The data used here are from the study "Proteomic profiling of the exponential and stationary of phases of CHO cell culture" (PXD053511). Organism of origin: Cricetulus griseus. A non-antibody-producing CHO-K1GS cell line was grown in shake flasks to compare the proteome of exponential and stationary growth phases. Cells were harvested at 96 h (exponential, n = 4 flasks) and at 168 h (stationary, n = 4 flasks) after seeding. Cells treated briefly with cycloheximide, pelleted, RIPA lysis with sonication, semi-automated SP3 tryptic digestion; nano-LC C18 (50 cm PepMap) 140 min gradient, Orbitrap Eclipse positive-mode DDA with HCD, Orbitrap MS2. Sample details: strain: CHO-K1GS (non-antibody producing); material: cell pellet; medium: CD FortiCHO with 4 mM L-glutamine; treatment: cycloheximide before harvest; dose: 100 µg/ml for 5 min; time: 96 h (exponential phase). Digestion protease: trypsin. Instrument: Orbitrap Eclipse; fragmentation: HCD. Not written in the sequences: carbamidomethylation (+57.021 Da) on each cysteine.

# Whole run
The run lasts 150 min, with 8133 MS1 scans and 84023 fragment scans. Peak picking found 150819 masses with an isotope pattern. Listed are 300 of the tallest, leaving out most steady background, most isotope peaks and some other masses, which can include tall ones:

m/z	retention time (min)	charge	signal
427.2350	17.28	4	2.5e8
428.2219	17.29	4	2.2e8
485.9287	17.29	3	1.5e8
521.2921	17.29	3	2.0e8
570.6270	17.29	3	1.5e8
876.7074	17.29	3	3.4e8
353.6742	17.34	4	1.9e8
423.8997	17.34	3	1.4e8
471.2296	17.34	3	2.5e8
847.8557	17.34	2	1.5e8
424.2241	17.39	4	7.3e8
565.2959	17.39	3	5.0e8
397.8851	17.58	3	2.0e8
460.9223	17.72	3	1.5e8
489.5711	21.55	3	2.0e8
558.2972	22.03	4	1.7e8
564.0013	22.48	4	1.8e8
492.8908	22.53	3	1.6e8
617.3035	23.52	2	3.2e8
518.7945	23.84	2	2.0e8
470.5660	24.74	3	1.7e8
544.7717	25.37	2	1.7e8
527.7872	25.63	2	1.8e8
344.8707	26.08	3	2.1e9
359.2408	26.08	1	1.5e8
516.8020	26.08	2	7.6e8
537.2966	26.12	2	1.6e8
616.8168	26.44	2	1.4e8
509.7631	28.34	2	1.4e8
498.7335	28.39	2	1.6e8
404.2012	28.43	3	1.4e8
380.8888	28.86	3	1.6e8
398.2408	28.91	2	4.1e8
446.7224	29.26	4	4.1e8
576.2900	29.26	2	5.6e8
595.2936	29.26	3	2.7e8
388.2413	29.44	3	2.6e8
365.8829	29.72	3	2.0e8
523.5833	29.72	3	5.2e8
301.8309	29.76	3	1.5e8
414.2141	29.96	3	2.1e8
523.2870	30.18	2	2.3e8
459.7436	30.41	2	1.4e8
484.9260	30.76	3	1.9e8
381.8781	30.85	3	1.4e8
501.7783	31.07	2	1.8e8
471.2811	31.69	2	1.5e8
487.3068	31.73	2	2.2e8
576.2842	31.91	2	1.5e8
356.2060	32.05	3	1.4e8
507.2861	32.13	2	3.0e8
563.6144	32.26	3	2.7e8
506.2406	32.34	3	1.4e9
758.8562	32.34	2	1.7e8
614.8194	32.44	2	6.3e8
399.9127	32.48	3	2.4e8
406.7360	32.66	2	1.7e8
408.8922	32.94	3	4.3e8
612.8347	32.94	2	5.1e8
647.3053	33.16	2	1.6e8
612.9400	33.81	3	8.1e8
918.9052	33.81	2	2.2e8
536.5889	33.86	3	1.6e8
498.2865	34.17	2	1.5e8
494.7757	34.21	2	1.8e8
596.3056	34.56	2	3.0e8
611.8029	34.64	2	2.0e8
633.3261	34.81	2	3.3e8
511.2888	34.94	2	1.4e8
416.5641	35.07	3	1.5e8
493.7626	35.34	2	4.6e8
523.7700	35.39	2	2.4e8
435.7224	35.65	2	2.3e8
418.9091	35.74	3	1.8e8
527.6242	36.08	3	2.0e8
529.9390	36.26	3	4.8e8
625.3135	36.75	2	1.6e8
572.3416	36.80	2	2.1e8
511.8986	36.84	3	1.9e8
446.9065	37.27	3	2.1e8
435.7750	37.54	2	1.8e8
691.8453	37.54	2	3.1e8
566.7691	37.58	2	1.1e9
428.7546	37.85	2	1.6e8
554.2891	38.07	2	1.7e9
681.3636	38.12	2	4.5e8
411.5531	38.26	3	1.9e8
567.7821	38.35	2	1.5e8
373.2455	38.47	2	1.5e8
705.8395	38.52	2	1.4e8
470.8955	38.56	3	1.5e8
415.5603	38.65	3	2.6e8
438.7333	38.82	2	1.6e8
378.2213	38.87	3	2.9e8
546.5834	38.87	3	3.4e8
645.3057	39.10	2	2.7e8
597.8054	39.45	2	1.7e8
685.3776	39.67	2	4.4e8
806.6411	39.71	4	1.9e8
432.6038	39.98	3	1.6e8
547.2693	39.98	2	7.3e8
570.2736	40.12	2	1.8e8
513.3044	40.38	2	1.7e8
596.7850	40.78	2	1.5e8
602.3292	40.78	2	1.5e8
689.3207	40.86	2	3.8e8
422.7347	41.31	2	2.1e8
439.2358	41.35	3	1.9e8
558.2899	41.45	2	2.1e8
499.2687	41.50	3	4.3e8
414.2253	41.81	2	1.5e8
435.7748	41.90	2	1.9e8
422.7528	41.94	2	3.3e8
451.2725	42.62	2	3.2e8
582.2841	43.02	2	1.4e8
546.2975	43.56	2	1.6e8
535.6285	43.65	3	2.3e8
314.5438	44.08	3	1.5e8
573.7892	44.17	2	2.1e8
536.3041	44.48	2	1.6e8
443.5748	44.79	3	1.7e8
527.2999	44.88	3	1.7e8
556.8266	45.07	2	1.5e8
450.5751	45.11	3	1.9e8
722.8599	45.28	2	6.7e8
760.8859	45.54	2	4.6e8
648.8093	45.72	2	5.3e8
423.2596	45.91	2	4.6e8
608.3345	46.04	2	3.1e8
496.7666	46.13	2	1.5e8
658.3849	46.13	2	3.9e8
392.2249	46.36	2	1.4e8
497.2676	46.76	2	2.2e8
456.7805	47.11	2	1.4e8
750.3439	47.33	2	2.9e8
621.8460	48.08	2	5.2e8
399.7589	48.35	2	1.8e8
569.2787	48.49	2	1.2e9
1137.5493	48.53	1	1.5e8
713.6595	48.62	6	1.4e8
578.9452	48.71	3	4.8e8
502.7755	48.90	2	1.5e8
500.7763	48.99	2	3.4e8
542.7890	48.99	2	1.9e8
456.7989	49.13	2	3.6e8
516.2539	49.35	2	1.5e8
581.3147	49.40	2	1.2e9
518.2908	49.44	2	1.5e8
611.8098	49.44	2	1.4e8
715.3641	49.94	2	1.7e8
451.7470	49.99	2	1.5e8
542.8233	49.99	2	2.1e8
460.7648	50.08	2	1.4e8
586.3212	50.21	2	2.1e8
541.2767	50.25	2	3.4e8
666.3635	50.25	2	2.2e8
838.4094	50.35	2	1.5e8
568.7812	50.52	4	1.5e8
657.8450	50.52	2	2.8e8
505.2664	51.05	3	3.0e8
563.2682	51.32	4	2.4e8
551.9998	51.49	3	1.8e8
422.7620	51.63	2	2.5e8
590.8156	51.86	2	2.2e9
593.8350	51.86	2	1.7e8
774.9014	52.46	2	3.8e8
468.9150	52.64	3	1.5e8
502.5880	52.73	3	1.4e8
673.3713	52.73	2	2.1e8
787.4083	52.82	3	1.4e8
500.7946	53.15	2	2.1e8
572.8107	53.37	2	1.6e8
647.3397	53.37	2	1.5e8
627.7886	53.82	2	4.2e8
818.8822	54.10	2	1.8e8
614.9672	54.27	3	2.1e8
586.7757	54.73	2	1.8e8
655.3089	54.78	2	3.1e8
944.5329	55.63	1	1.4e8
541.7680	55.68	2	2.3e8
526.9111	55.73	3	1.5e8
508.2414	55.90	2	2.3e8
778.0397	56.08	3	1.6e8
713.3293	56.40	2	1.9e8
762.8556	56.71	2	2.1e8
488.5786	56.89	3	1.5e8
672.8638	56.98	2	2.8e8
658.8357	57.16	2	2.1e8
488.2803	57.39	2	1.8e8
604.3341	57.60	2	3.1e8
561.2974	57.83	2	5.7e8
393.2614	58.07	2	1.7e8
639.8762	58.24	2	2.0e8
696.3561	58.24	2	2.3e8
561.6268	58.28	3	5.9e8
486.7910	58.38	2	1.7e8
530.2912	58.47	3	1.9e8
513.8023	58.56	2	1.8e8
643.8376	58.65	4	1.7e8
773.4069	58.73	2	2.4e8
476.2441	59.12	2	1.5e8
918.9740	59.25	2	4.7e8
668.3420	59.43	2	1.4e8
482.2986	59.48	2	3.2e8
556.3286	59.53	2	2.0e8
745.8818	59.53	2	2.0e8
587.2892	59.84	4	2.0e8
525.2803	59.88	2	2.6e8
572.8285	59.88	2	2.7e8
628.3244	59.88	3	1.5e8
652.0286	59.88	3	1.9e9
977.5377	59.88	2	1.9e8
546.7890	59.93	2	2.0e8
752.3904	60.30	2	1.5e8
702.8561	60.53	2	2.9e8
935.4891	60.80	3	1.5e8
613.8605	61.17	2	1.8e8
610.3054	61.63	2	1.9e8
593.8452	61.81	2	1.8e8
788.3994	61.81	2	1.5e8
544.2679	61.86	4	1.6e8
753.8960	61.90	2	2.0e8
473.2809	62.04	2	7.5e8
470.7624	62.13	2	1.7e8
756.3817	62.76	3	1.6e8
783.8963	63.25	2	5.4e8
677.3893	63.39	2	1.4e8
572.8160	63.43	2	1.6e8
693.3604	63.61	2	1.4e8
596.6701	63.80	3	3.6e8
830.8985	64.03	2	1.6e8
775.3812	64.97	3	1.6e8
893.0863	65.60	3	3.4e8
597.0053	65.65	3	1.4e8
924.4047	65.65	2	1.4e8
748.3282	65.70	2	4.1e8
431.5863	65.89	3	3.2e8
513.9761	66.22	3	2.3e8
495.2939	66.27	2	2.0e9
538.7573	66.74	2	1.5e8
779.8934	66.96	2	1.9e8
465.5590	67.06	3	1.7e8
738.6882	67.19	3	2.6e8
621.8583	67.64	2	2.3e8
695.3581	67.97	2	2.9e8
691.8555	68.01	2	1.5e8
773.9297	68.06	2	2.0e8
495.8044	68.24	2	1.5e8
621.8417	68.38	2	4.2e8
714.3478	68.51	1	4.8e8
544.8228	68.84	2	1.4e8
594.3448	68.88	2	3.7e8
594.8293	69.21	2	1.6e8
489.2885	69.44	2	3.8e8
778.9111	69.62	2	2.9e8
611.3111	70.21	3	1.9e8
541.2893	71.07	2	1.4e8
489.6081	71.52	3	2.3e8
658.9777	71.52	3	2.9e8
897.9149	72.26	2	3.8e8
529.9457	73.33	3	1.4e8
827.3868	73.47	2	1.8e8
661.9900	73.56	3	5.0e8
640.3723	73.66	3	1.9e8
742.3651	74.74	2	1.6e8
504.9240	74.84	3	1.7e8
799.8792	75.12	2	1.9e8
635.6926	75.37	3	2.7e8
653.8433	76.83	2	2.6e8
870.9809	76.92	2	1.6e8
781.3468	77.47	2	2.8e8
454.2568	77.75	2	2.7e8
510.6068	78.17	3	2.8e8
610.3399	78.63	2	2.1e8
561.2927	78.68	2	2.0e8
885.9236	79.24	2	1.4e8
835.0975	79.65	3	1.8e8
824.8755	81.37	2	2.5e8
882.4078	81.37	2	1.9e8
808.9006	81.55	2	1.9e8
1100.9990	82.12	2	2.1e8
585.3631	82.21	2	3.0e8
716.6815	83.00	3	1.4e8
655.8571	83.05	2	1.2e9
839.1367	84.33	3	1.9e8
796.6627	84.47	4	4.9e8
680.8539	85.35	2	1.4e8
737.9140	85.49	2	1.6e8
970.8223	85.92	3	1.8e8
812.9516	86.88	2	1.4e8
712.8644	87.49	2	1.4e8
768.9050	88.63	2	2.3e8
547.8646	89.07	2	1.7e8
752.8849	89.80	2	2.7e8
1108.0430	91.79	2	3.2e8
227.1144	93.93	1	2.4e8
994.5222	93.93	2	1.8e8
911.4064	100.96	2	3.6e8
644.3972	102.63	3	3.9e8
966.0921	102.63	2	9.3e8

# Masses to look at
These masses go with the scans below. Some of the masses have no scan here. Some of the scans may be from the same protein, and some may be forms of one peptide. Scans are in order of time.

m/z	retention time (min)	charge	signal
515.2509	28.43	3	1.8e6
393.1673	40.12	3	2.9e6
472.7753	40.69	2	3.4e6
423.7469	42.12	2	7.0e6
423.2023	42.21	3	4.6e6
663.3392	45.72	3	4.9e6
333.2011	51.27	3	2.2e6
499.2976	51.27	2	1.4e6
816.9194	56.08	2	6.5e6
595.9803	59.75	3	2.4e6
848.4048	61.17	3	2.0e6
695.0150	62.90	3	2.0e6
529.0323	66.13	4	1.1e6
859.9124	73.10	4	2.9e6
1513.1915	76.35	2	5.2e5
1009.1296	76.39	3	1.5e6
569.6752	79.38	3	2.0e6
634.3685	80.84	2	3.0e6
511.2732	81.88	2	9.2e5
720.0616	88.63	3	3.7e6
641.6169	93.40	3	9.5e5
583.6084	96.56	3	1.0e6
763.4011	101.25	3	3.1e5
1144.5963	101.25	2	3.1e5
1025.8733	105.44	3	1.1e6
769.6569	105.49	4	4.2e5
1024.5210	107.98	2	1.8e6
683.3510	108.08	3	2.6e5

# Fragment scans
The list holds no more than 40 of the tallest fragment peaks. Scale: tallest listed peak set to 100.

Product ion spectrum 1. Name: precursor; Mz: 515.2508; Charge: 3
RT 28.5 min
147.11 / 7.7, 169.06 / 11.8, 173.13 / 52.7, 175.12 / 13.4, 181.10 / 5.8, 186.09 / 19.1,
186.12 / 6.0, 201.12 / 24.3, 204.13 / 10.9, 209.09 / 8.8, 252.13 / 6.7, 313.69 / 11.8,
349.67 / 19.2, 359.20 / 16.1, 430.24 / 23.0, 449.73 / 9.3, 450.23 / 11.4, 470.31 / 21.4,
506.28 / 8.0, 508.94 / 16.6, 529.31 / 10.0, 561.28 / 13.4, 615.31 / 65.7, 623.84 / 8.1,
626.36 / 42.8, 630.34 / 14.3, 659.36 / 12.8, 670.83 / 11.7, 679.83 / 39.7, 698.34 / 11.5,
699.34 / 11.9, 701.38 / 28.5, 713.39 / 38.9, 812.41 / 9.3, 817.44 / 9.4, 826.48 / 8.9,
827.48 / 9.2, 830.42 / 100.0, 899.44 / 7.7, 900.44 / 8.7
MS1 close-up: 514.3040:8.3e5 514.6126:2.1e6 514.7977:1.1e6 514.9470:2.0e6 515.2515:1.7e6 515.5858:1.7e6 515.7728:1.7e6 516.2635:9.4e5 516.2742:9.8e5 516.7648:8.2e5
Best hit: GQEPSRGDVDDALGK
P(correct): 90%
Protein: alpha-1,2-Mannosidase (Edem3, A0A8C2LLA7)
Interpreted peaks: y1 = 147.11, b2-NH3 = 169.06, b2 = 186.09, y2-H2O = 186.12, y2 = 204.13, y12++ = 615.31, y13-H2O++ = 670.83, y13++ = 679.83
Apparently also in the isolation window: QPAGPQHISPVAPSR, 3+, precursor 514.61. Ions: y1 = 175.12, y3 = 359.20, y4 = 430.24, y5 = 529.31, y6 = 626.36, y7 = 713.39, y8 = 826.48

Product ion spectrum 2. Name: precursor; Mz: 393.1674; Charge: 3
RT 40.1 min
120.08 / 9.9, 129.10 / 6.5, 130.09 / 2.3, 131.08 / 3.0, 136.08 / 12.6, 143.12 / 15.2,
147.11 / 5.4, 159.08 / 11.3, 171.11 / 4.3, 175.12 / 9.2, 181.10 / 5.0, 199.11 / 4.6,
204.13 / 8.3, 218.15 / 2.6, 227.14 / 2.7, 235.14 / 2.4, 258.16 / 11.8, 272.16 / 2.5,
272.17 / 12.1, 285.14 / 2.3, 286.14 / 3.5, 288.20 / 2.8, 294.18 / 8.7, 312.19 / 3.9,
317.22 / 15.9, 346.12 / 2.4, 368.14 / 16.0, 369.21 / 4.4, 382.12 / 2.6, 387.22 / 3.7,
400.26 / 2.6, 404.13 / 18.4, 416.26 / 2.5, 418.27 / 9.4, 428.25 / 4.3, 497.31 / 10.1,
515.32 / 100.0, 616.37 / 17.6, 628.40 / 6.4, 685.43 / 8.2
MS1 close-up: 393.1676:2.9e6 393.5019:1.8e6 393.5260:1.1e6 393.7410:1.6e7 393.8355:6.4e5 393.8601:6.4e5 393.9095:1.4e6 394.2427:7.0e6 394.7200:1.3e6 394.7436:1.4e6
Best hit: no confident match
A peptide near this m/z would explain some peaks: TGIPTLGK, 2+, precursor 393.74. Ions: y1 = 147.11, b2 = 159.08, y2 = 204.13, b3 = 272.16, y3 = 317.22, b4 = 369.21, y4 = 418.27, y5 = 515.32, y6 = 628.40, y7 = 685.43

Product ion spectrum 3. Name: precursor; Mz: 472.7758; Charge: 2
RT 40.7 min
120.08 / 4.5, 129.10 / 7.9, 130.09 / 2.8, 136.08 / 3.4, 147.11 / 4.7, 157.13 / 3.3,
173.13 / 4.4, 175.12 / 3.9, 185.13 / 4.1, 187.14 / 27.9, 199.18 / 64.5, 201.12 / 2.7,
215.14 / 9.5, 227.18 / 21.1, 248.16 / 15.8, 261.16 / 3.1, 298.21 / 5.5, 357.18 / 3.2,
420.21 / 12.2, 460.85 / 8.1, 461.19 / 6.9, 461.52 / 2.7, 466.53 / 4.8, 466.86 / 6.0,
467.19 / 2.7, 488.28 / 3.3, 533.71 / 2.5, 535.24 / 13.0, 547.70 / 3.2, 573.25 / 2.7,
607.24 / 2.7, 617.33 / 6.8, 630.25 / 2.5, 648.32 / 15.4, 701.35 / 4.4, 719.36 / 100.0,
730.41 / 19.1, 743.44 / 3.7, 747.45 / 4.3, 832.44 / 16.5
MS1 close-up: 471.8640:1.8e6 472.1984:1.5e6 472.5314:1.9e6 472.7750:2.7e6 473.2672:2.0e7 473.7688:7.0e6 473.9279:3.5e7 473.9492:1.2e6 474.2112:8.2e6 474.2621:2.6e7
Best hit: TLIENLNK
P(correct): 99%
Protein: alpha-1,2-Mannosidase (Edem3, A0A8C2LLA7)
Interpreted peaks: y1-H2O = 129.10, y1-NH3 = 130.09, y1 = 147.11, a2 = 187.14, b2 = 215.14, y2 = 261.16, y4 = 488.28, y5 = 617.33, y6 = 730.41
Apparently also in the isolation window: IIALDGDTK, 2+, precursor 473.27. Ions: b2 = 227.18, y2 = 248.16, b3 = 298.21, y4 = 420.21, y5 = 535.24, y6 = 648.32, y7 = 719.36, y8 = 832.44

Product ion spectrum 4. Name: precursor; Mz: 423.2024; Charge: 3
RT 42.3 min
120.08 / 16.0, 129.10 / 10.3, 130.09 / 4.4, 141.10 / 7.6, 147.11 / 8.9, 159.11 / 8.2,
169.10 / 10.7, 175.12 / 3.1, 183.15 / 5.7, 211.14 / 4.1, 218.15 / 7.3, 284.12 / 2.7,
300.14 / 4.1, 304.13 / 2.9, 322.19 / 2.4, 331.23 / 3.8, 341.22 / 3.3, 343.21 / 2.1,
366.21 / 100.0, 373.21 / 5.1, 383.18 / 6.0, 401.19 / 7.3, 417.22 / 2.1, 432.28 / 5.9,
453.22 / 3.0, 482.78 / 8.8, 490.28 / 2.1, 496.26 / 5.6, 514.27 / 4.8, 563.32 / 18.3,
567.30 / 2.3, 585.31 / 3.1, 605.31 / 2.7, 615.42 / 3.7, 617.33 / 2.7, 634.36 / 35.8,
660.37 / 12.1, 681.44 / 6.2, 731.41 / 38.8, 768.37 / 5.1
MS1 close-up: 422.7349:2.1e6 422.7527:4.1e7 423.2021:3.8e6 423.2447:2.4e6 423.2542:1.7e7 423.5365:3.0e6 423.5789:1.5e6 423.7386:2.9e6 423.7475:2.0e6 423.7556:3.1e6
Best hit: FNTHYDAIMR
P(correct): 90%
Protein: alpha-1,2-Mannosidase (Edem3, A0A8C2LLA7)
Interpreted peaks: imm F = 120.08, y1 = 175.12, y7++ = 453.22, y4 = 490.28, y5 = 605.31, y6 = 768.37
Apparently also in the isolation window: IPAMTIAK, 2+, precursor 422.75. Ions: y1 = 147.11, b2 = 211.14, y2 = 218.15, y3 = 331.23, y4 = 432.28, b5 = 514.27, y5 = 563.32, y6 = 634.36, y7 = 731.41

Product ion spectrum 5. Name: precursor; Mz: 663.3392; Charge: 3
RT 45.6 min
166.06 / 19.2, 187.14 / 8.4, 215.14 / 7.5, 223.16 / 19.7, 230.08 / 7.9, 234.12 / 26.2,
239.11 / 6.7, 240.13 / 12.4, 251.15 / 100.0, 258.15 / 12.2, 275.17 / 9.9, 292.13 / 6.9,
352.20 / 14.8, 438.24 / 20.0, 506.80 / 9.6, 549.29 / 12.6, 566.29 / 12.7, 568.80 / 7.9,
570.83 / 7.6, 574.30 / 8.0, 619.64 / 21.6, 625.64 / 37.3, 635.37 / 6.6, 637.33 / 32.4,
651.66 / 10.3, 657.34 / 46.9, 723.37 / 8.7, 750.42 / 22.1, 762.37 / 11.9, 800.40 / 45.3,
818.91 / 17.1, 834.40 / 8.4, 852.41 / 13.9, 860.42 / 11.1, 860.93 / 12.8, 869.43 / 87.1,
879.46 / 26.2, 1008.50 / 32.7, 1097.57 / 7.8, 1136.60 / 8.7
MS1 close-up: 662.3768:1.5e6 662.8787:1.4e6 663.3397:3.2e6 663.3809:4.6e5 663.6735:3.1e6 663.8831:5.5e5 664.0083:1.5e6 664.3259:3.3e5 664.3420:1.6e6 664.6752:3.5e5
Best hit: LHTLEEEKEELAQYQK
P(correct): 99%
Protein: Structural maintenance of chromosomes protein (Smc3, A0A9J7FPC2)
Interpreted peaks: int. TL-CO = 187.14, int. TL = 215.14, a2 = 223.16, int. HT = 239.11, b2 = 251.15, y2-NH3 = 258.15, y2 = 275.17, int. QY = 292.13, b3 = 352.20, y3 = 438.24, y4 = 566.29, y9++ = 568.80, y15+++ = 625.64, y5 = 637.33, parent-H2O+++ = 657.34, b6 = 723.37, y6 = 750.42, y12++ = 762.37, y13++ = 818.91, b7-H2O = 834.40, b7 = 852.41, y14-H2O++ = 860.42, y14-NH3++ = 860.93, y14++ = 869.43, y7 = 879.46, y8 = 1008.50, y9 = 1136.60

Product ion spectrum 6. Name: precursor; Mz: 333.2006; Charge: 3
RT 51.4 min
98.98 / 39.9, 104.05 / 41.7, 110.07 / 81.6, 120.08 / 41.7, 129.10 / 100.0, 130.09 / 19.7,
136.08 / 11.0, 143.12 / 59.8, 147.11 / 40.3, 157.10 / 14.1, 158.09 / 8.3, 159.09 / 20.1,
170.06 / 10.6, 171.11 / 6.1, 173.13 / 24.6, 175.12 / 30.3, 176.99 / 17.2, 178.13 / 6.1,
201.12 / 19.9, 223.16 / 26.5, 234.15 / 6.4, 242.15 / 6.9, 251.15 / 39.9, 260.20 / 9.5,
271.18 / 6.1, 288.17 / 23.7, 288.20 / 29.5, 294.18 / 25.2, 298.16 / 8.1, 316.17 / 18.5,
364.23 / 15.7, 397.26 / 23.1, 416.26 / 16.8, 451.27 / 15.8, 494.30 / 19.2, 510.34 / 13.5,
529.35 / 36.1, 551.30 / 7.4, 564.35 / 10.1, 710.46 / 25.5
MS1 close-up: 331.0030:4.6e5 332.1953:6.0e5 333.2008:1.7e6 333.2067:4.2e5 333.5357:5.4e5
Best hit: MGVSLIHLK
P(correct): 99%
Protein: alpha-1,2-Mannosidase (Edem3, A0A8C2LLA7)
Interpreted peaks: imm M = 104.05, imm H = 110.07, y1-H2O = 129.10, y1-NH3 = 130.09, y1 = 147.11, y2 = 260.20, int. LIH = 364.23, y3 = 397.26, int. SLIH = 451.27, y4 = 510.34, y6 = 710.46

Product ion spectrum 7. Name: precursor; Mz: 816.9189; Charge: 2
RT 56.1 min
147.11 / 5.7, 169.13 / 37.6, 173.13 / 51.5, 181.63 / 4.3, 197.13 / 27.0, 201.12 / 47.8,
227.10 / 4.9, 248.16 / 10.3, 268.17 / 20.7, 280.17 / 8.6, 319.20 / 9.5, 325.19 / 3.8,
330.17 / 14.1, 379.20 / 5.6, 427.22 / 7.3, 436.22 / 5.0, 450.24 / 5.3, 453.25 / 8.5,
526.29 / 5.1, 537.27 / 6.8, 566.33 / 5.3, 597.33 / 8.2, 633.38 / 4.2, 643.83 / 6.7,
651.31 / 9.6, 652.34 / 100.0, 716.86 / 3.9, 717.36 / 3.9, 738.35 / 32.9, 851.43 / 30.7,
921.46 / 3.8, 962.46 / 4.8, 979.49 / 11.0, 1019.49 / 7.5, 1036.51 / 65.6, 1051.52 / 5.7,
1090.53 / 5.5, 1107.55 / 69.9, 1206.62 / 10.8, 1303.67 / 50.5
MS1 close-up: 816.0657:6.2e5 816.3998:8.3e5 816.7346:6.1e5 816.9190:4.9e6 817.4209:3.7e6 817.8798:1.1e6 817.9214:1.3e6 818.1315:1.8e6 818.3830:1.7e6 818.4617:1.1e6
Best hit: SLEPVAGQLSNSMATK
P(correct): 99%
Protein: Enhancer of mRNA-decapping protein 4 (Edc4, A0A9J7FMR8)
Interpreted peaks: y1 = 147.11, int. PV-CO = 169.13, a2 = 173.13, int. PV = 197.13, b2 = 201.12, int. EP = 227.10, y2 = 248.16, int. PVA = 268.17, y3 = 319.20, int. PVAG = 325.19, b3 = 330.17, b4 = 427.22, y4 = 450.24, int. PVAGQ = 453.25, b5 = 526.29, y5 = 537.27, int. PVAGQL = 566.33, b6 = 597.33, y13-NH3++ = 643.83, y6 = 651.31, y13++ = 652.34, y14++ = 716.86, y14++ iso1 = 717.36, y7 = 738.35, y8 = 851.43, y9-NH3 = 962.46, y9 = 979.49, y10-NH3 = 1019.49, y10 = 1036.51, y11-NH3 = 1090.53, y11 = 1107.55, y12 = 1206.62, y13 = 1303.67

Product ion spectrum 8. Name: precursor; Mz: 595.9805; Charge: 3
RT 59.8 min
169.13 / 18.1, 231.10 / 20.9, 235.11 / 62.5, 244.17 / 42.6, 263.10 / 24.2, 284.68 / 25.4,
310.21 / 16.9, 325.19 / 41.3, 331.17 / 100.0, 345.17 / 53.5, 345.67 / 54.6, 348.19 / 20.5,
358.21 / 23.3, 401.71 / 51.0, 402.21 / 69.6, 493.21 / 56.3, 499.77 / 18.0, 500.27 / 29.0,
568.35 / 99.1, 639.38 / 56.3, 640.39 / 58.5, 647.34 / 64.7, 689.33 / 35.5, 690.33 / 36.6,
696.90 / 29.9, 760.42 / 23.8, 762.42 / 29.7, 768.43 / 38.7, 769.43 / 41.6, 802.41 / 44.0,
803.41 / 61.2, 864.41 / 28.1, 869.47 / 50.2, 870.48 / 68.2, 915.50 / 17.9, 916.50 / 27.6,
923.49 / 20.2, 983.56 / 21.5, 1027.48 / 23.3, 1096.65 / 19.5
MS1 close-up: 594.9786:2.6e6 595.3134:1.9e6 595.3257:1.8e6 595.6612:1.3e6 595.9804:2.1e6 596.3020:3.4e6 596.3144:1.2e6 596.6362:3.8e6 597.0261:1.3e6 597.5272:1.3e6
Best hit: DFMATNPEHLEILKK
P(correct): 60%
Protein: alpha-1,2-Mannosidase (Edem3, A0A8C2LLA7), if the peptide is right
Interpreted peaks: a2 = 235.11, b2 = 263.10, y12++ = 696.90, y13++ = 762.42
Apparently also in the isolation window: YSDKELQYIDAISNK, 3+, precursor 596.30. Ions: y3 = 348.19, y6 = 647.34, y7 = 760.42, b7 = 864.41, y8 = 923.49, b8 = 1027.48

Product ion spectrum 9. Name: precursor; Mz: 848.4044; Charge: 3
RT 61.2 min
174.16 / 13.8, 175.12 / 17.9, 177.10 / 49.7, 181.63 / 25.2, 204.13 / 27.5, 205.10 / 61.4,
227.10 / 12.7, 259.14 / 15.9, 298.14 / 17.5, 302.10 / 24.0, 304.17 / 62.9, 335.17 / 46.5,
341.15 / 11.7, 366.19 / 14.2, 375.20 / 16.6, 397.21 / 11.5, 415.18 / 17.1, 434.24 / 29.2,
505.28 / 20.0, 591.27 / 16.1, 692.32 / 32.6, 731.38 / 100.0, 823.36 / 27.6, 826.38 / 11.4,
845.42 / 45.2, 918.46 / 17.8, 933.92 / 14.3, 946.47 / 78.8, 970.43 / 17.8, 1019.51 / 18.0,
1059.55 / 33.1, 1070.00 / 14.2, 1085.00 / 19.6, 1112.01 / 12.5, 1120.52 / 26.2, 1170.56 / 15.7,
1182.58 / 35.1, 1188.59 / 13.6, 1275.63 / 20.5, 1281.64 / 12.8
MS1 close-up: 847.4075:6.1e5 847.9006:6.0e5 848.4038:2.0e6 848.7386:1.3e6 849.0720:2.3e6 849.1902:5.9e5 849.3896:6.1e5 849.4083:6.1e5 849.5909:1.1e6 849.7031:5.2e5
Best hit: GFVASSKPYNGCSELTNPEAVMGK
P(correct): 99%
Protein: alpha-1,2-Mannosidase (Edem3, A0A8C2LLA7)
Interpreted peaks: a2 = 177.10, y2 = 204.13, b2 = 205.10, int. PE = 227.10, int. PEA = 298.14, b3 = 304.17, y3 = 335.17, int. NPE = 341.15, y7++ = 366.19, b4 = 375.20, int. PEAV = 397.21, y4 = 434.24, y5 = 505.28, y7 = 731.38, y8 = 845.42, y17++ = 933.92, y9 = 946.47, y10 = 1059.55, y20++ = 1085.00, y21-NH3++ = 1112.01, y21++ = 1120.52, y11 = 1188.59, y12 = 1275.63

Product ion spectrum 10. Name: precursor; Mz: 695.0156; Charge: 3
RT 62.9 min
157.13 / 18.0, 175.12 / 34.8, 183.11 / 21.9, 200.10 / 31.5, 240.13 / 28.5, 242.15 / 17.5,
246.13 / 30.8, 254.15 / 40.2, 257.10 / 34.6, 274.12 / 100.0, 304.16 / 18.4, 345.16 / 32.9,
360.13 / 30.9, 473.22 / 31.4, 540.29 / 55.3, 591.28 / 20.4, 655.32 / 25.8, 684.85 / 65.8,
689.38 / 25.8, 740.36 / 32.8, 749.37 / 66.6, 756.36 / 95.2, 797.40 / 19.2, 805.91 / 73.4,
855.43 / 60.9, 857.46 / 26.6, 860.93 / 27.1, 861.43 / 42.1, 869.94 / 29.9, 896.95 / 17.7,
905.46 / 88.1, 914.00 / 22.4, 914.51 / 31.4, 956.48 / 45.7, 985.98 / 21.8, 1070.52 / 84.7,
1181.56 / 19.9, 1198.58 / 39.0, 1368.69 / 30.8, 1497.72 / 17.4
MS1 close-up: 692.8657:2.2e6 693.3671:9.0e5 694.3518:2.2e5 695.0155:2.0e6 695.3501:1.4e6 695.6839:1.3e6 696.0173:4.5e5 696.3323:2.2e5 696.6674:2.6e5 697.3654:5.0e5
Best hit: LCAQLEGLQNTVTDHVER
P(correct): 99%
Protein: Enhancer of mRNA-decapping protein 4 (Edc4, A0A9J7FMR8)
Interpreted peaks: y1 = 175.12, int. AQ = 200.10, int. QL = 242.15, a2 = 246.13, b2 = 274.12, y2 = 304.16, b3 = 345.16, int. CAQ = 360.13, b4 = 473.22, y4 = 540.29, y10-NH3++ = 591.28, y5 = 655.32, y12++ = 684.85, y13-H2O++ = 740.36, y13++ = 749.37, y6 = 756.36, y14-NH3++ = 797.40, y14++ = 805.91, y7 = 855.43, y15-H2O++ = 860.93, y15-NH3++ = 861.43, y15++ = 869.94, y16-NH3++ = 896.95, y16++ = 905.46, y8 = 956.48, y9 = 1070.52, y10-NH3 = 1181.56, y10 = 1198.58, y12 = 1368.69, y13 = 1497.72

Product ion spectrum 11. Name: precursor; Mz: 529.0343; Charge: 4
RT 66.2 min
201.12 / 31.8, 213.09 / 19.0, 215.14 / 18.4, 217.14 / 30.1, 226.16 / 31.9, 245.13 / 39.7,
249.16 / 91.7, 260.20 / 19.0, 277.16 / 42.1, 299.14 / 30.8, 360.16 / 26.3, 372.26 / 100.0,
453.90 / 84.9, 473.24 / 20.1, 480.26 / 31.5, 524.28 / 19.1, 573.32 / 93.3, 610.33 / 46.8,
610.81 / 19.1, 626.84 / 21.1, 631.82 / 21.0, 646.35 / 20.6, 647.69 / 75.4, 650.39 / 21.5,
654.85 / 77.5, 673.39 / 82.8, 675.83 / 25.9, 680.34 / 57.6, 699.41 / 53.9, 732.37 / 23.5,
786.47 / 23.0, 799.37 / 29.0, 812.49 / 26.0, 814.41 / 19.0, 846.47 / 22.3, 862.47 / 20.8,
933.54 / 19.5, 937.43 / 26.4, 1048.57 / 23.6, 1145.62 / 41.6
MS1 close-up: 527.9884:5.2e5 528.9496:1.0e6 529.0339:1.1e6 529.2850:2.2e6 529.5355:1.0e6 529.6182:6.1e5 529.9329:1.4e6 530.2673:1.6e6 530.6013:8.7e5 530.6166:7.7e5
Best hit: GDIRPAIETHEMLYQVIK
P(correct): 90%
Protein: alpha-1,2-Mannosidase (Edem3, A0A8C2LLA7)
Interpreted peaks: y2 = 260.20, b6 = 610.33, y16+++ = 647.69, y5 = 650.39, b12++ = 675.83, b13++ = 732.37

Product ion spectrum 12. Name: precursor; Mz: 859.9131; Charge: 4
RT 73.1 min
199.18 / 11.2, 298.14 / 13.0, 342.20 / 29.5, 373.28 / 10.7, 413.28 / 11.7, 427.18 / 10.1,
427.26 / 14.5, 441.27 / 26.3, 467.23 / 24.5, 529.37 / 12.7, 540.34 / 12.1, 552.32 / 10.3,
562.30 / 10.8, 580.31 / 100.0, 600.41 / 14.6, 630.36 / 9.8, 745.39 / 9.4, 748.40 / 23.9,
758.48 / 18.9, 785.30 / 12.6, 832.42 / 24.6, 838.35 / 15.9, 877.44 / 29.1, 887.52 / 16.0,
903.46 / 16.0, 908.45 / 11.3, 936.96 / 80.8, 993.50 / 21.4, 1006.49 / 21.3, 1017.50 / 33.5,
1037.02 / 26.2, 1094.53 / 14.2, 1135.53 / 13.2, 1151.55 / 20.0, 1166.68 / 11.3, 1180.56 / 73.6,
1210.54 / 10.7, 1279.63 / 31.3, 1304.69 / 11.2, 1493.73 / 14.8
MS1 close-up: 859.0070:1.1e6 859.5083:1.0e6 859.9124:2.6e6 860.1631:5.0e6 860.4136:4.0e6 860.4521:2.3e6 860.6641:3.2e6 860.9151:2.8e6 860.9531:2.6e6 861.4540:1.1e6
Best hit: HTEVLPAEEENDSLGAESSHGASAMESAAGVLIK
P(correct): 99%
Protein: Enhancer of mRNA-decapping protein 4 (Edc4, A0A9J7FMR8)
Interpreted peaks: int. PAE = 298.14, int. EVL = 342.20, y3 = 373.28, int. PAEE = 427.18, b4 = 467.23, y5 = 529.37, a5 = 552.32, b5-H2O = 562.30, b5 = 580.31, y6 = 600.41, b7 = 748.40, y8 = 758.48, b8 = 877.44, y9 = 887.52, y19++ = 908.45, y20++ = 936.96, y21++ = 993.50, b9 = 1006.49, y22++ = 1037.02, y23++ = 1094.53, b10 = 1135.53, y24++ = 1151.55, y14 = 1304.69

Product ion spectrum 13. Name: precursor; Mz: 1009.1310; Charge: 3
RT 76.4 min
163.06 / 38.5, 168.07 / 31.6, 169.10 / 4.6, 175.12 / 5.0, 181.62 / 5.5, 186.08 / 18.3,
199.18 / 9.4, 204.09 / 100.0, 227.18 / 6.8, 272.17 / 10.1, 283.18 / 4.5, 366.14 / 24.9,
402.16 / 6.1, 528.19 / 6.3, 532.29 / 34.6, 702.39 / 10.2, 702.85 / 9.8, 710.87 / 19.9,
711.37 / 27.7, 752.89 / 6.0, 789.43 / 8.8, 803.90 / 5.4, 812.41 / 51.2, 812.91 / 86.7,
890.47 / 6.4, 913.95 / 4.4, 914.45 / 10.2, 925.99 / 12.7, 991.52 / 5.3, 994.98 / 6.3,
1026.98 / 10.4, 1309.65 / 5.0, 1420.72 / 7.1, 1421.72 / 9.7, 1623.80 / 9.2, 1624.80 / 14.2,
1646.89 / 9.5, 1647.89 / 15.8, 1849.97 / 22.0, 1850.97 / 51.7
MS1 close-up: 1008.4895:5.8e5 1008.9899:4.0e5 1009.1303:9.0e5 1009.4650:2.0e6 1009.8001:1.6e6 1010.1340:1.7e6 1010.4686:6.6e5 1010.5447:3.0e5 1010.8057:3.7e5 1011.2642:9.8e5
Best hit: LLPAFN(+1378.48)TTSGLPYPR
P(correct): 90%
Protein: alpha-1,2-Mannosidase (Edem3, A0A8C2LLA7)
Interpreted peaks: HexNAc-2H2O oxonium = 168.07, int. PA = 169.10, y1 = 175.12, HexNAc-H2O oxonium = 186.08, a2 = 199.18, HexNAc oxonium = 204.09, b2 = 227.18, y2 = 272.17, HexHexNAc oxonium = 366.14, Hex2HexNAc oxonium = 528.19, y4 = 532.29, y6 = 702.39, y13++ = 710.87, y13++ iso1 = 711.37, y7 = 789.43, y8 = 890.47, y9 = 991.52, y13 = 1420.72, y13 iso1 = 1421.72, Y0 = 1646.89, Y0 iso1 = 1647.89, Y1 = 1849.97

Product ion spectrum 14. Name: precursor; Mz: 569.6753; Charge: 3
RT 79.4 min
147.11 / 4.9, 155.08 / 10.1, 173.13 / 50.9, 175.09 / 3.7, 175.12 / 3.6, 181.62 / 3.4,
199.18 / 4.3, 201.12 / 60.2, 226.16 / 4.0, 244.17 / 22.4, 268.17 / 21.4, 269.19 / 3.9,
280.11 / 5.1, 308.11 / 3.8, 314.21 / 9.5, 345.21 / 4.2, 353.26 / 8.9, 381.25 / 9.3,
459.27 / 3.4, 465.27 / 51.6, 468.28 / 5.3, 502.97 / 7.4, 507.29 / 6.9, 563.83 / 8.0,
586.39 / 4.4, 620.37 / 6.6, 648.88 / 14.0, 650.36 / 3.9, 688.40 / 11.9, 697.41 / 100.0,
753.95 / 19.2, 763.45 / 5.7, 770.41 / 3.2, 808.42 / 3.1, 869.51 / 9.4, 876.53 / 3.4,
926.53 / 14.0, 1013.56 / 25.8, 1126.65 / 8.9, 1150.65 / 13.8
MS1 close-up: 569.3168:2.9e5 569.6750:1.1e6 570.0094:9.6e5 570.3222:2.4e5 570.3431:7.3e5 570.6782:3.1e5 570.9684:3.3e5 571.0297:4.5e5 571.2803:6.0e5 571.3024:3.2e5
Best hit: SLLPGLLSGPADKLTPK
P(correct): 99%
Protein: Enhancer of mRNA-decapping protein 4 (Edc4, A0A9J7FMR8)
Interpreted peaks: y1 = 147.11, int. PG = 155.08, a2 = 173.13, b2 = 201.12, y2-H2O = 226.16, y2 = 244.17, int. LPG = 268.17, b3 = 314.21, y3 = 345.21, int. LLPG = 381.25, y14+++ = 465.27, b5 = 468.28, y15+++ = 502.97, y10++ = 507.29, y11++ = 563.83, y5 = 586.39, y12++ = 620.37, y13++ = 648.88, y14-H2O++ = 688.40, y14++ = 697.41, y15++ = 753.95, y8 = 869.51, y9 = 926.53, y10 = 1013.56, y11 = 1126.65

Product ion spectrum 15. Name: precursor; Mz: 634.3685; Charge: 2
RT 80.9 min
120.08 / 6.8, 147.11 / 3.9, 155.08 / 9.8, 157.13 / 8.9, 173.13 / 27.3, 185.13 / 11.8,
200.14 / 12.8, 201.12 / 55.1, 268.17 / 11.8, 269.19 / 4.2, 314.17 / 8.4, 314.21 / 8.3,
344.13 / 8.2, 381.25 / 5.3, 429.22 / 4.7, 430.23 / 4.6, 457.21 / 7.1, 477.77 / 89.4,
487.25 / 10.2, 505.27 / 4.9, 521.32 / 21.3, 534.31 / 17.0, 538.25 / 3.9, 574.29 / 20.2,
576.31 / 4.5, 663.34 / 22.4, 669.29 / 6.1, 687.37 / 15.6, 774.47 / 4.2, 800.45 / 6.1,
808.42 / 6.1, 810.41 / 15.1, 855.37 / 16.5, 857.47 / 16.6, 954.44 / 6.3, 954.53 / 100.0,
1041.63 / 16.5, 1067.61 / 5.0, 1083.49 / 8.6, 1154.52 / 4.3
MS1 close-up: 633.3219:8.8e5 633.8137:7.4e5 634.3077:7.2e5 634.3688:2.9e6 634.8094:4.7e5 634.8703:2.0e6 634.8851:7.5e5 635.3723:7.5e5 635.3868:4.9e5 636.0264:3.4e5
Against scan 14, the neutral mass is about 439.28 Da lighter. The peaks in common include scan 14's b2, b3 and y1. Moved by the same mass, divided by the ion's charge: that scan's y8 to 430.23 (y4 here), y9 to 487.25 (y5 here), y10 to 574.29 (y6 here), y11 to 687.37 (y7 here), y14++ to 477.77 (y10++ here).
Best hit: SLLPGLLSGPADK
P(correct): 99%
Protein: Enhancer of mRNA-decapping protein 4 (Edc4, A0A9J7FMR8)
Interpreted peaks: y1 = 147.11, int. PG = 155.08, a2 = 173.13, b2 = 201.12, int. LPG = 268.17, b3 = 314.21, int. LLPG = 381.25, y4 = 430.23, y10++ = 477.77, y5 = 487.25, y11++ = 534.31, y6 = 574.29, y7 = 687.37, y8 = 800.45, y9 = 857.47, y10 = 954.53, y11 = 1067.61

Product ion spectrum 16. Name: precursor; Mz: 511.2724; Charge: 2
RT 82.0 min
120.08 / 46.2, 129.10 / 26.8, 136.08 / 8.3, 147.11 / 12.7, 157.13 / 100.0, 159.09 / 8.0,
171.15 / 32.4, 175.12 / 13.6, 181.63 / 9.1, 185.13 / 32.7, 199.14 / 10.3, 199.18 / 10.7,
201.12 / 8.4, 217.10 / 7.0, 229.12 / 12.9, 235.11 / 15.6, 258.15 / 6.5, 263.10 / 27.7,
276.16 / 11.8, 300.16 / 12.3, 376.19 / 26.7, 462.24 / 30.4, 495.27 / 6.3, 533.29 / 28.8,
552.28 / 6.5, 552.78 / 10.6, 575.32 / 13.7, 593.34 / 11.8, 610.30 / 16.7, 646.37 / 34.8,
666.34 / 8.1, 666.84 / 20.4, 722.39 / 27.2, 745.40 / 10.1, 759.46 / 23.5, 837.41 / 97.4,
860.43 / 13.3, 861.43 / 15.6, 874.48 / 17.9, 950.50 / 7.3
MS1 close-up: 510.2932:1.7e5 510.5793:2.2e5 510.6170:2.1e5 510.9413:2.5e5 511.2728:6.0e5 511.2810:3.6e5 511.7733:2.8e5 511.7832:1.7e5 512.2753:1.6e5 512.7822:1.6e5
Best hit: ALDFLWEK
P(correct): 99%
Protein: alpha-1,2-Mannosidase (Edem3, A0A8C2LLA7)
Interpreted peaks: imm F = 120.08, y1-H2O = 129.10, y1 = 147.11, a2 = 157.13, imm W = 159.09, b2 = 185.13, int. LD-CO = 201.12, int. LD = 229.12, int. DF-CO = 235.11, y2-H2O = 258.15, int. DF = 263.10, y2 = 276.16, b3 = 300.16, int. LDF = 376.19, y3 = 462.24, y4 = 575.32, y5 = 722.39, y6 = 837.41, y7 = 950.50

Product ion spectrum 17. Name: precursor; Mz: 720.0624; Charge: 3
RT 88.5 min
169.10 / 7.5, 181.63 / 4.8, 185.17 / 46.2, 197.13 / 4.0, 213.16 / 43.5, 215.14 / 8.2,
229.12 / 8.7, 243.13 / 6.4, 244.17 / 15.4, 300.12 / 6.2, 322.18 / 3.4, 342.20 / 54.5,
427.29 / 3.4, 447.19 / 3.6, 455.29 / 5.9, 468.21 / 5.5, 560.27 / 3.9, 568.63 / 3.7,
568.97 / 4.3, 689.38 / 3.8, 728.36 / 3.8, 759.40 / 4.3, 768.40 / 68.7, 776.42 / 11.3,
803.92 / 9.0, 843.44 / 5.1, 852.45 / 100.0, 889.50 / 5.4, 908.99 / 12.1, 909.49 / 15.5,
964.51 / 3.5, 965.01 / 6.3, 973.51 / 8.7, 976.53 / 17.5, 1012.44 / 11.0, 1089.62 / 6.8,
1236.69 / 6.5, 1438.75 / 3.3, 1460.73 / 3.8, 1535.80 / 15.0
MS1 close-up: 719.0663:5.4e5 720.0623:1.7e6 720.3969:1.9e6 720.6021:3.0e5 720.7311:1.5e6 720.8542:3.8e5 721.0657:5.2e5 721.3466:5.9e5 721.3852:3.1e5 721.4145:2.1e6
Best hit: IVELPAPSDFLSLSSETKPK
P(correct): 99%
Protein: Enhancer of mRNA-decapping protein 4 (Edc4, A0A9J7FMR8)
Interpreted peaks: int. PA = 169.10, a2 = 185.17, b2 = 213.16, int. EL-CO = 215.14, int. VE = 229.12, int. EL = 243.13, y2 = 244.17, int. PSD = 300.12, b3 = 342.20, a4 = 427.29, int. PSDF = 447.19, b4 = 455.29, int. PAPSD = 468.21, int. PSDFL = 560.27, y6 = 689.38, y14++ = 768.40, y7 = 776.42, y15++ = 803.92, y16-H2O++ = 843.44, y16++ = 852.45, y8 = 889.50, y17++ = 908.99, y17++ iso1 = 909.49, y18-H2O++ = 964.51, y18-H2O++ iso1 = 965.01, y18++ = 973.51, y9 = 976.53, y10 = 1089.62, y11 = 1236.69, y13 = 1438.75, y14 = 1535.80

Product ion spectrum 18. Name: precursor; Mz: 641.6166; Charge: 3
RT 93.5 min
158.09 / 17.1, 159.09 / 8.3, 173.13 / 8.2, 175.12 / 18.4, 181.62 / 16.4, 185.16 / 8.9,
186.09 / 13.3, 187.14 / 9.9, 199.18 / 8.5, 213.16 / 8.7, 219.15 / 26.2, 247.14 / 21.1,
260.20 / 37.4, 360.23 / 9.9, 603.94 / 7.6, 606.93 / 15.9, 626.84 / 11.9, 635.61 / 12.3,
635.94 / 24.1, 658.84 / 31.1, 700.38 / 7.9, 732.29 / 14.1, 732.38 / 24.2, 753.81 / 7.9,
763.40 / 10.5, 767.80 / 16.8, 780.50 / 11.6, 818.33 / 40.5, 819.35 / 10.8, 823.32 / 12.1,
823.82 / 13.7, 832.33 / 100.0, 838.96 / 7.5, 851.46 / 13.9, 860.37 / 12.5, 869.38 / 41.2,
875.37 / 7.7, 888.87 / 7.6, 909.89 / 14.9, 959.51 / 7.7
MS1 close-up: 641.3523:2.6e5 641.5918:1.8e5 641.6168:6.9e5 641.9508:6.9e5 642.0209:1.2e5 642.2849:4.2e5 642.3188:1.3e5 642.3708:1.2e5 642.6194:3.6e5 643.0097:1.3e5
Best hit: unassigned

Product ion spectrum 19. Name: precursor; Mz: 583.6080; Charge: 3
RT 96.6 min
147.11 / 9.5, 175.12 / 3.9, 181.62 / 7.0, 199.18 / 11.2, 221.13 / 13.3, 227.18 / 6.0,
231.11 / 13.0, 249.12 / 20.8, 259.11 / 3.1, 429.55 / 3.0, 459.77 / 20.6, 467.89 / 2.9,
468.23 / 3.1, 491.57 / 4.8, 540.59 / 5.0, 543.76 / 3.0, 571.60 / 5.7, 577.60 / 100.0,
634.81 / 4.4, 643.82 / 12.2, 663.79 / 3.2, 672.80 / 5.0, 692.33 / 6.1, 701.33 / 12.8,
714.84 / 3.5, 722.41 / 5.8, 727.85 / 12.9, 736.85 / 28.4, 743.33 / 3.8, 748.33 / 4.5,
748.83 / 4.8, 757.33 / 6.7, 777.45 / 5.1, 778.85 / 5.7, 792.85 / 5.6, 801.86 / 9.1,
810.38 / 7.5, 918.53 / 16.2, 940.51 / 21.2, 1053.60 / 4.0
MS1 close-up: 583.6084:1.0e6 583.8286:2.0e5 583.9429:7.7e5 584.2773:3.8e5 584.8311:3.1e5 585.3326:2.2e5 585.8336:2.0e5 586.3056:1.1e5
Best hit: unassigned

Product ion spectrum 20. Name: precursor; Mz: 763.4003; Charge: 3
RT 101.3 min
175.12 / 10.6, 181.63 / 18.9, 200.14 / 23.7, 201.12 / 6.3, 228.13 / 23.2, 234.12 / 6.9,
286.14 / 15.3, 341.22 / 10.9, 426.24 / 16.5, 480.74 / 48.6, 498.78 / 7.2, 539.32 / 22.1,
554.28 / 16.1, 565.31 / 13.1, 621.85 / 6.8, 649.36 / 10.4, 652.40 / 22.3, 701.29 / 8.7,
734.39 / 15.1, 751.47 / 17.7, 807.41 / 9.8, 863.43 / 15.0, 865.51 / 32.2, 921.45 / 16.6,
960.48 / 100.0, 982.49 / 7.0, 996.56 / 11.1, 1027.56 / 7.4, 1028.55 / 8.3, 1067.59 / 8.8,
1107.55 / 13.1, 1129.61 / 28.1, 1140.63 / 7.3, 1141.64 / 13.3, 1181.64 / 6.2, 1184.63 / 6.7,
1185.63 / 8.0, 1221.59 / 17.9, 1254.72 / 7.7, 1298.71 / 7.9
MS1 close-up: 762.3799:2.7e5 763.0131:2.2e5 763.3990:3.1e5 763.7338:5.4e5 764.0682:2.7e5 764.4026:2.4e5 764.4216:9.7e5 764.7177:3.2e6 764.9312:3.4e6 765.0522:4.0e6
Best hit: SPQLILVNMANFPECTAAAIK
P(correct): 98%
Protein: Ribosome-recycling factor, mitochondrial (Mrrf, A0A9J7GAW3)
Interpreted peaks: b4 = 426.24, y9++ = 480.74, b5 = 539.32, y10++ = 554.28, b6 = 652.40, y7 = 734.39, b7 = 751.47, y8 = 863.43, b8 = 865.51, y9 = 960.48, b9 = 996.56, b10 = 1067.59, y10 = 1107.55, b11 = 1181.64, y11 = 1221.59

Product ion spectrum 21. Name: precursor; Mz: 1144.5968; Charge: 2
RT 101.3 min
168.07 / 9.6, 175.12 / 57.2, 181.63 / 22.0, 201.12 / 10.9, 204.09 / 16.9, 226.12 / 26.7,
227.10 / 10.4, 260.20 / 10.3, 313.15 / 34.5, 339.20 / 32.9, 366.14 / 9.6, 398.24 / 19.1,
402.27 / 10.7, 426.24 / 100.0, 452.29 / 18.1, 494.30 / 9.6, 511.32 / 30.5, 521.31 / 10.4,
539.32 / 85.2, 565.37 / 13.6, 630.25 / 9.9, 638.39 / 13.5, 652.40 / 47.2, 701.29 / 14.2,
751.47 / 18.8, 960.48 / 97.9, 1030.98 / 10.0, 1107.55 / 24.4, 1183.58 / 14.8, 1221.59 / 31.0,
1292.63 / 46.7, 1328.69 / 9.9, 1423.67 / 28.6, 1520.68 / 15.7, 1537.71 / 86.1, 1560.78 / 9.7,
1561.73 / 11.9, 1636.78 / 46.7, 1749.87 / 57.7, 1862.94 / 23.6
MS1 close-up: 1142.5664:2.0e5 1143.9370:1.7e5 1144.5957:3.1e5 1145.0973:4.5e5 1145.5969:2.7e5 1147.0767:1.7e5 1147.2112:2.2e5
Same neutral mass as scan 20, in a different charge state and at about the same time. Recurring here: scan 20's b4, b5, b6, b7, y9, y10 and y11.
Best hit: SPQLILVNMANFPECTAAAIK
P(correct): 99%
Protein: Ribosome-recycling factor, mitochondrial (Mrrf, A0A9J7GAW3)
Interpreted peaks: int. PQ = 226.12, int. PE = 227.10, y2 = 260.20, b3 = 313.15, int. PQL = 339.20, a4 = 398.24, y4 = 402.27, b4 = 426.24, int. PQLI = 452.29, a5 = 511.32, b5-H2O = 521.31, b5 = 539.32, int. PQLIL = 565.37, int. PECTAA = 630.25, b6 = 652.40, b7 = 751.47, y9 = 960.48, y10 = 1107.55, y11 = 1221.59, y12 = 1292.63, b12 = 1328.69, y13 = 1423.67, y14-NH3 = 1520.68, y14 = 1537.71, y15 = 1636.78, y16 = 1749.87, y17 = 1862.94

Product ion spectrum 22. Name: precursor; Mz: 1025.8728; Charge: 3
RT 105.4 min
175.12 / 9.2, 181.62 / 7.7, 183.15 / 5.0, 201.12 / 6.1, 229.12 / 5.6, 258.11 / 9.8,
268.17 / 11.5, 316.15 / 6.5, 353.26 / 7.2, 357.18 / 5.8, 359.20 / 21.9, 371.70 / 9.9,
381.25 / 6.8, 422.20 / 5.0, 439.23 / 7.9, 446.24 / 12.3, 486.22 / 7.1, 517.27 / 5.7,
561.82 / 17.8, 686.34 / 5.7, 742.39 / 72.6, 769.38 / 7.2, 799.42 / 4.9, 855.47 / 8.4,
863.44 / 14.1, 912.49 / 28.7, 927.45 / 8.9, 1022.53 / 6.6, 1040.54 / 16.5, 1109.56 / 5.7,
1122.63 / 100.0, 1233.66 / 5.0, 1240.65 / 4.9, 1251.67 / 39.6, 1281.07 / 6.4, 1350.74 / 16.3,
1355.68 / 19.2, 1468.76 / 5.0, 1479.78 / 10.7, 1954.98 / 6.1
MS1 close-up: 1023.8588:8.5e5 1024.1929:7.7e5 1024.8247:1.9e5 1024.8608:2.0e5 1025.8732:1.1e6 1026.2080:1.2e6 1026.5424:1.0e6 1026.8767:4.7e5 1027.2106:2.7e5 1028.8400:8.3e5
Best hit: GPGQVSTAASALSLDLQEVEPLGLPQASPSR
P(correct): 99%
Protein: Enhancer of mRNA-decapping protein 4 (Edc4, A0A9J7FMR8)
Interpreted peaks: y1 = 175.12, int. LS = 201.12, int. LD = 229.12, int. QE = 258.11, int. PLG = 268.17, int. SLD = 316.15, int. DLQ = 357.18, y3 = 359.20, y7++ = 371.70, int. PLGL = 381.25, b5-NH3 = 422.20, b5 = 439.23, y4 = 446.24, int. DLQE = 486.22, y5 = 517.27, y11++ = 561.82, y7 = 742.39, b9 = 769.38, y8 = 855.47, y9 = 912.49, b11 = 927.45, b12-H2O = 1022.53, b12 = 1040.54, b13-H2O = 1109.56, y11 = 1122.63, y12-H2O = 1233.66, b14 = 1240.65, y12 = 1251.67, y13 = 1350.74, b15 = 1355.68, b16 = 1468.76, y14 = 1479.78

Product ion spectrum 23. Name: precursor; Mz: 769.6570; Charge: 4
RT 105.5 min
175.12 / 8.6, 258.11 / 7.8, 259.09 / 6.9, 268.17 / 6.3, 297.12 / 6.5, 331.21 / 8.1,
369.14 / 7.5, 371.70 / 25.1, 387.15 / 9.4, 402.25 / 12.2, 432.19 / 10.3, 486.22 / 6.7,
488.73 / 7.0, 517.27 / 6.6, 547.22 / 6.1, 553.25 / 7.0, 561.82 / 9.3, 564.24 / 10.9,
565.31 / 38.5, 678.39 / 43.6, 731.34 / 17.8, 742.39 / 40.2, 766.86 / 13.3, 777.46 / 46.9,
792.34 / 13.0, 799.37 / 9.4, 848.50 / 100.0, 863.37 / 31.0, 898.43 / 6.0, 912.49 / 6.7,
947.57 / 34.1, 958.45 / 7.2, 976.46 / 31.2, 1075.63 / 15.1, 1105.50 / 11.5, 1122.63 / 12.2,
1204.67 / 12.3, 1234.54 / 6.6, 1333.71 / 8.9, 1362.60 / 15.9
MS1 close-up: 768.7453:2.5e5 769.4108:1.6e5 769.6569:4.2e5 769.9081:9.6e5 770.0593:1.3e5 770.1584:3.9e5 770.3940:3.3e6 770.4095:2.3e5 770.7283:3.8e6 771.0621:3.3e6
Same neutral mass as scan 22, in a different charge state and at about the same time. Shared peaks include that scan's y1, y5, y7, y7++, y9, y11 and y11++.
Best hit: GPGQVSTAASALSLDLQEVEPLGLPQASPSR
P(correct): 60%
Protein: Enhancer of mRNA-decapping protein 4 (Edc4, A0A9J7FMR8), if the peptide is right
Interpreted peaks: y1 = 175.12, y7++ = 371.70, y5 = 517.27, y11++ = 561.82, y7 = 742.39, y9 = 912.49, y11 = 1122.63, y13-NH3 = 1333.71
Apparently also in the isolation window: QGQYSPMAIEEQVAVIYAGVR, 3+, precursor 770.39. Ions: y3 = 331.21, y4 = 402.25, b5 = 564.24, y5 = 565.31, y6 = 678.39, y7 = 777.46, b7 = 792.34, y8 = 848.50, b8 = 863.37, y9 = 947.57, b9 = 976.46, y10 = 1075.63, b10 = 1105.50, y11 = 1204.67, b11 = 1234.54, b12 = 1362.60

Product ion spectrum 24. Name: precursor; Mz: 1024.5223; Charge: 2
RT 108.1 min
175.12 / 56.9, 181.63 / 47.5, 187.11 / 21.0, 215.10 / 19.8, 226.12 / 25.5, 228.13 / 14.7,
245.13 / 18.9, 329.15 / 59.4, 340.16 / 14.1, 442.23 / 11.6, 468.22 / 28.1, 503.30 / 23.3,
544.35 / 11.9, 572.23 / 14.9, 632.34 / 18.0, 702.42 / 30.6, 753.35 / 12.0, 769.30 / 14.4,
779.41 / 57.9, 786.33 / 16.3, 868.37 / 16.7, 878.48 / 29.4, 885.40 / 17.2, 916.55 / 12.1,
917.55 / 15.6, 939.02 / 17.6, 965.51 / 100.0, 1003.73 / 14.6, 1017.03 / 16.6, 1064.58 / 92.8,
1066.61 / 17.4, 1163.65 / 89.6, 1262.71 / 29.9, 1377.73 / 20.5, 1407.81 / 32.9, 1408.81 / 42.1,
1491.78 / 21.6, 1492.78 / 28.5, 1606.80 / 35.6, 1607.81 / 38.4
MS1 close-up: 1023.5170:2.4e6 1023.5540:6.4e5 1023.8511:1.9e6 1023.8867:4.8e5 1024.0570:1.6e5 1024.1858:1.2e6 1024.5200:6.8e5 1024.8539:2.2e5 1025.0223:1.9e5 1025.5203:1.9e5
Best hit: DVNLDNDVVVSVFETNIR
P(correct): 99%
Protein: alpha-1,2-Mannosidase (Edem3, A0A8C2LLA7)
Interpreted peaks: y1 = 175.12, a2 = 187.11, b2 = 215.10, int. NL = 228.13, b3 = 329.15, b4 = 442.23, y4 = 503.30, y5 = 632.34, b7-NH3 = 769.30, y6 = 779.41, b7 = 786.33, b8-NH3 = 868.37, y7 = 878.48, b8 = 885.40, y8 = 965.51, y9 = 1064.58, y10 = 1163.65, y11 = 1262.71, y12 = 1377.73, y13 = 1491.78, y13 iso1 = 1492.78, y14 = 1606.80, y14 iso1 = 1607.81

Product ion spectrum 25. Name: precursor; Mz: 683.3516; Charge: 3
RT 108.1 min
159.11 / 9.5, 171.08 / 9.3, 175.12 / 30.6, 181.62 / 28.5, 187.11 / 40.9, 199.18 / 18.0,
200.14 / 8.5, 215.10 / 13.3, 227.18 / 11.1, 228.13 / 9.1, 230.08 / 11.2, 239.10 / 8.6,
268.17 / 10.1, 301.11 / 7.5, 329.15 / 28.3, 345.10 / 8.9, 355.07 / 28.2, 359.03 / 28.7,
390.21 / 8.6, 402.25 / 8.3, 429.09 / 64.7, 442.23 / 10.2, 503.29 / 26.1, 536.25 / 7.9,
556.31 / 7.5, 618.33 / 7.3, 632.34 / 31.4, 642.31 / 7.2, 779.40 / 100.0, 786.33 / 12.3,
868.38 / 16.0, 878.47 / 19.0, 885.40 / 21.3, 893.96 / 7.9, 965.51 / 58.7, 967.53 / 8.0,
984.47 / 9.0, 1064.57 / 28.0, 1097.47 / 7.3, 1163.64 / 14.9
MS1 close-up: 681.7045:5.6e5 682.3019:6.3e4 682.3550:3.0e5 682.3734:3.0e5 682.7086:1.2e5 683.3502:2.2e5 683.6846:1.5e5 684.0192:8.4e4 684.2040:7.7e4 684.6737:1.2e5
The same neutral mass as scan 24, at another charge and at about the same time. Recurring here: that scan's y1, y4, y5, y6, y7, y8, y9 and y10.
Best hit: DVNLDNDVVVSVFETNIR
P(correct): 99%
Protein: alpha-1,2-Mannosidase (Edem3, A0A8C2LLA7)
Interpreted peaks: y1 = 175.12, a2 = 187.11, int. NL-CO = 200.14, b2 = 215.10, int. NL = 228.13, int. DN = 230.08, b3 = 329.15, int. DND = 345.10, y6++ = 390.21, y3 = 402.25, b4 = 442.23, y4 = 503.29, y5 = 632.34, y6 = 779.40, b7 = 786.33, b8-NH3 = 868.38, y7 = 878.47, b8 = 885.40, y8 = 965.51, b9 = 984.47, y9 = 1064.57, y10 = 1163.64

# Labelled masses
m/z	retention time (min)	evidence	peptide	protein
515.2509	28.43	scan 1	GQEPSRGDVDDALGK	Edem3
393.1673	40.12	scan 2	unknown	-
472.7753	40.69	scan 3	TLIENLNK	Edem3
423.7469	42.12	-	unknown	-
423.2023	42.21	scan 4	FNTHYDAIMR	Edem3
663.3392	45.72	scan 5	LHTLEEEKEELAQYQK	Smc3
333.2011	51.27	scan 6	MGVSLIHLK	Edem3
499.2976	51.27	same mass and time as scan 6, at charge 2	MGVSLIHLK	Edem3
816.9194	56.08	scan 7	SLEPVAGQLSNSMATK	Edc4
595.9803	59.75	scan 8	DFMATNPEHLEILKK (uncertain)	Edem3, if the peptide is right
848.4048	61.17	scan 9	GFVASSKPYNGCSELTNPEAVMGK	Edem3
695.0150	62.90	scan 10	LCAQLEGLQNTVTDHVER	Edc4
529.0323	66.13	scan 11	GDIRPAIETHEMLYQVIK	Edem3
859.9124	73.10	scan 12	HTEVLPAEEENDSLGAESSHGASAMESAAGVLIK	Edc4
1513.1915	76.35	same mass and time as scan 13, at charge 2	LLPAFN(+1378.48)TTSGLPYPR	Edem3
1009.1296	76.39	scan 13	LLPAFN(+1378.48)TTSGLPYPR	Edem3
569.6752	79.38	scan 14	SLLPGLLSGPADKLTPK	Edc4
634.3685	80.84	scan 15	SLLPGLLSGPADK	Edc4
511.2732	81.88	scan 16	ALDFLWEK	Edem3
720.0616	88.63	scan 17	IVELPAPSDFLSLSSETKPK	Edc4
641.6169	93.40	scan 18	unknown	-
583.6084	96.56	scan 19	unknown	-
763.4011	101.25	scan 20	SPQLILVNMANFPECTAAAIK	Mrrf
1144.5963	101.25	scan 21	SPQLILVNMANFPECTAAAIK	Mrrf
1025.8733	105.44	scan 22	GPGQVSTAASALSLDLQEVEPLGLPQASPSR	Edc4
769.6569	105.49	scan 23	GPGQVSTAASALSLDLQEVEPLGLPQASPSR (uncertain)	Edc4, if the peptide is right
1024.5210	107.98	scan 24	DVNLDNDVVVSVFETNIR	Edem3
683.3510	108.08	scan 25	DVNLDNDVVVSVFETNIR	Edem3

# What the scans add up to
- Scans 1, 3, 4, 6, 9, 11, 13, 16, 24 and 25: 9 peptides of alpha-1,2-Mannosidase (Edem3, A0A8C2LLA7). These scans cover residues 89-103, 134-151, 191-205, 256-263, 316-325, 364-381, 429-436, 596-604 and 683-706 of its 948 residues. Scan 8 may belong here too.
- Scans 7, 10, 12, 14, 15, 17 and 22: 7 peptides of Enhancer of mRNA-decapping protein 4 (Edc4, A0A9J7FMR8). These scans cover residues 474-507, 576-595, 697-744, 994-1011 and 1077-1092 of its 1420 residues. Scan 23 may belong here too.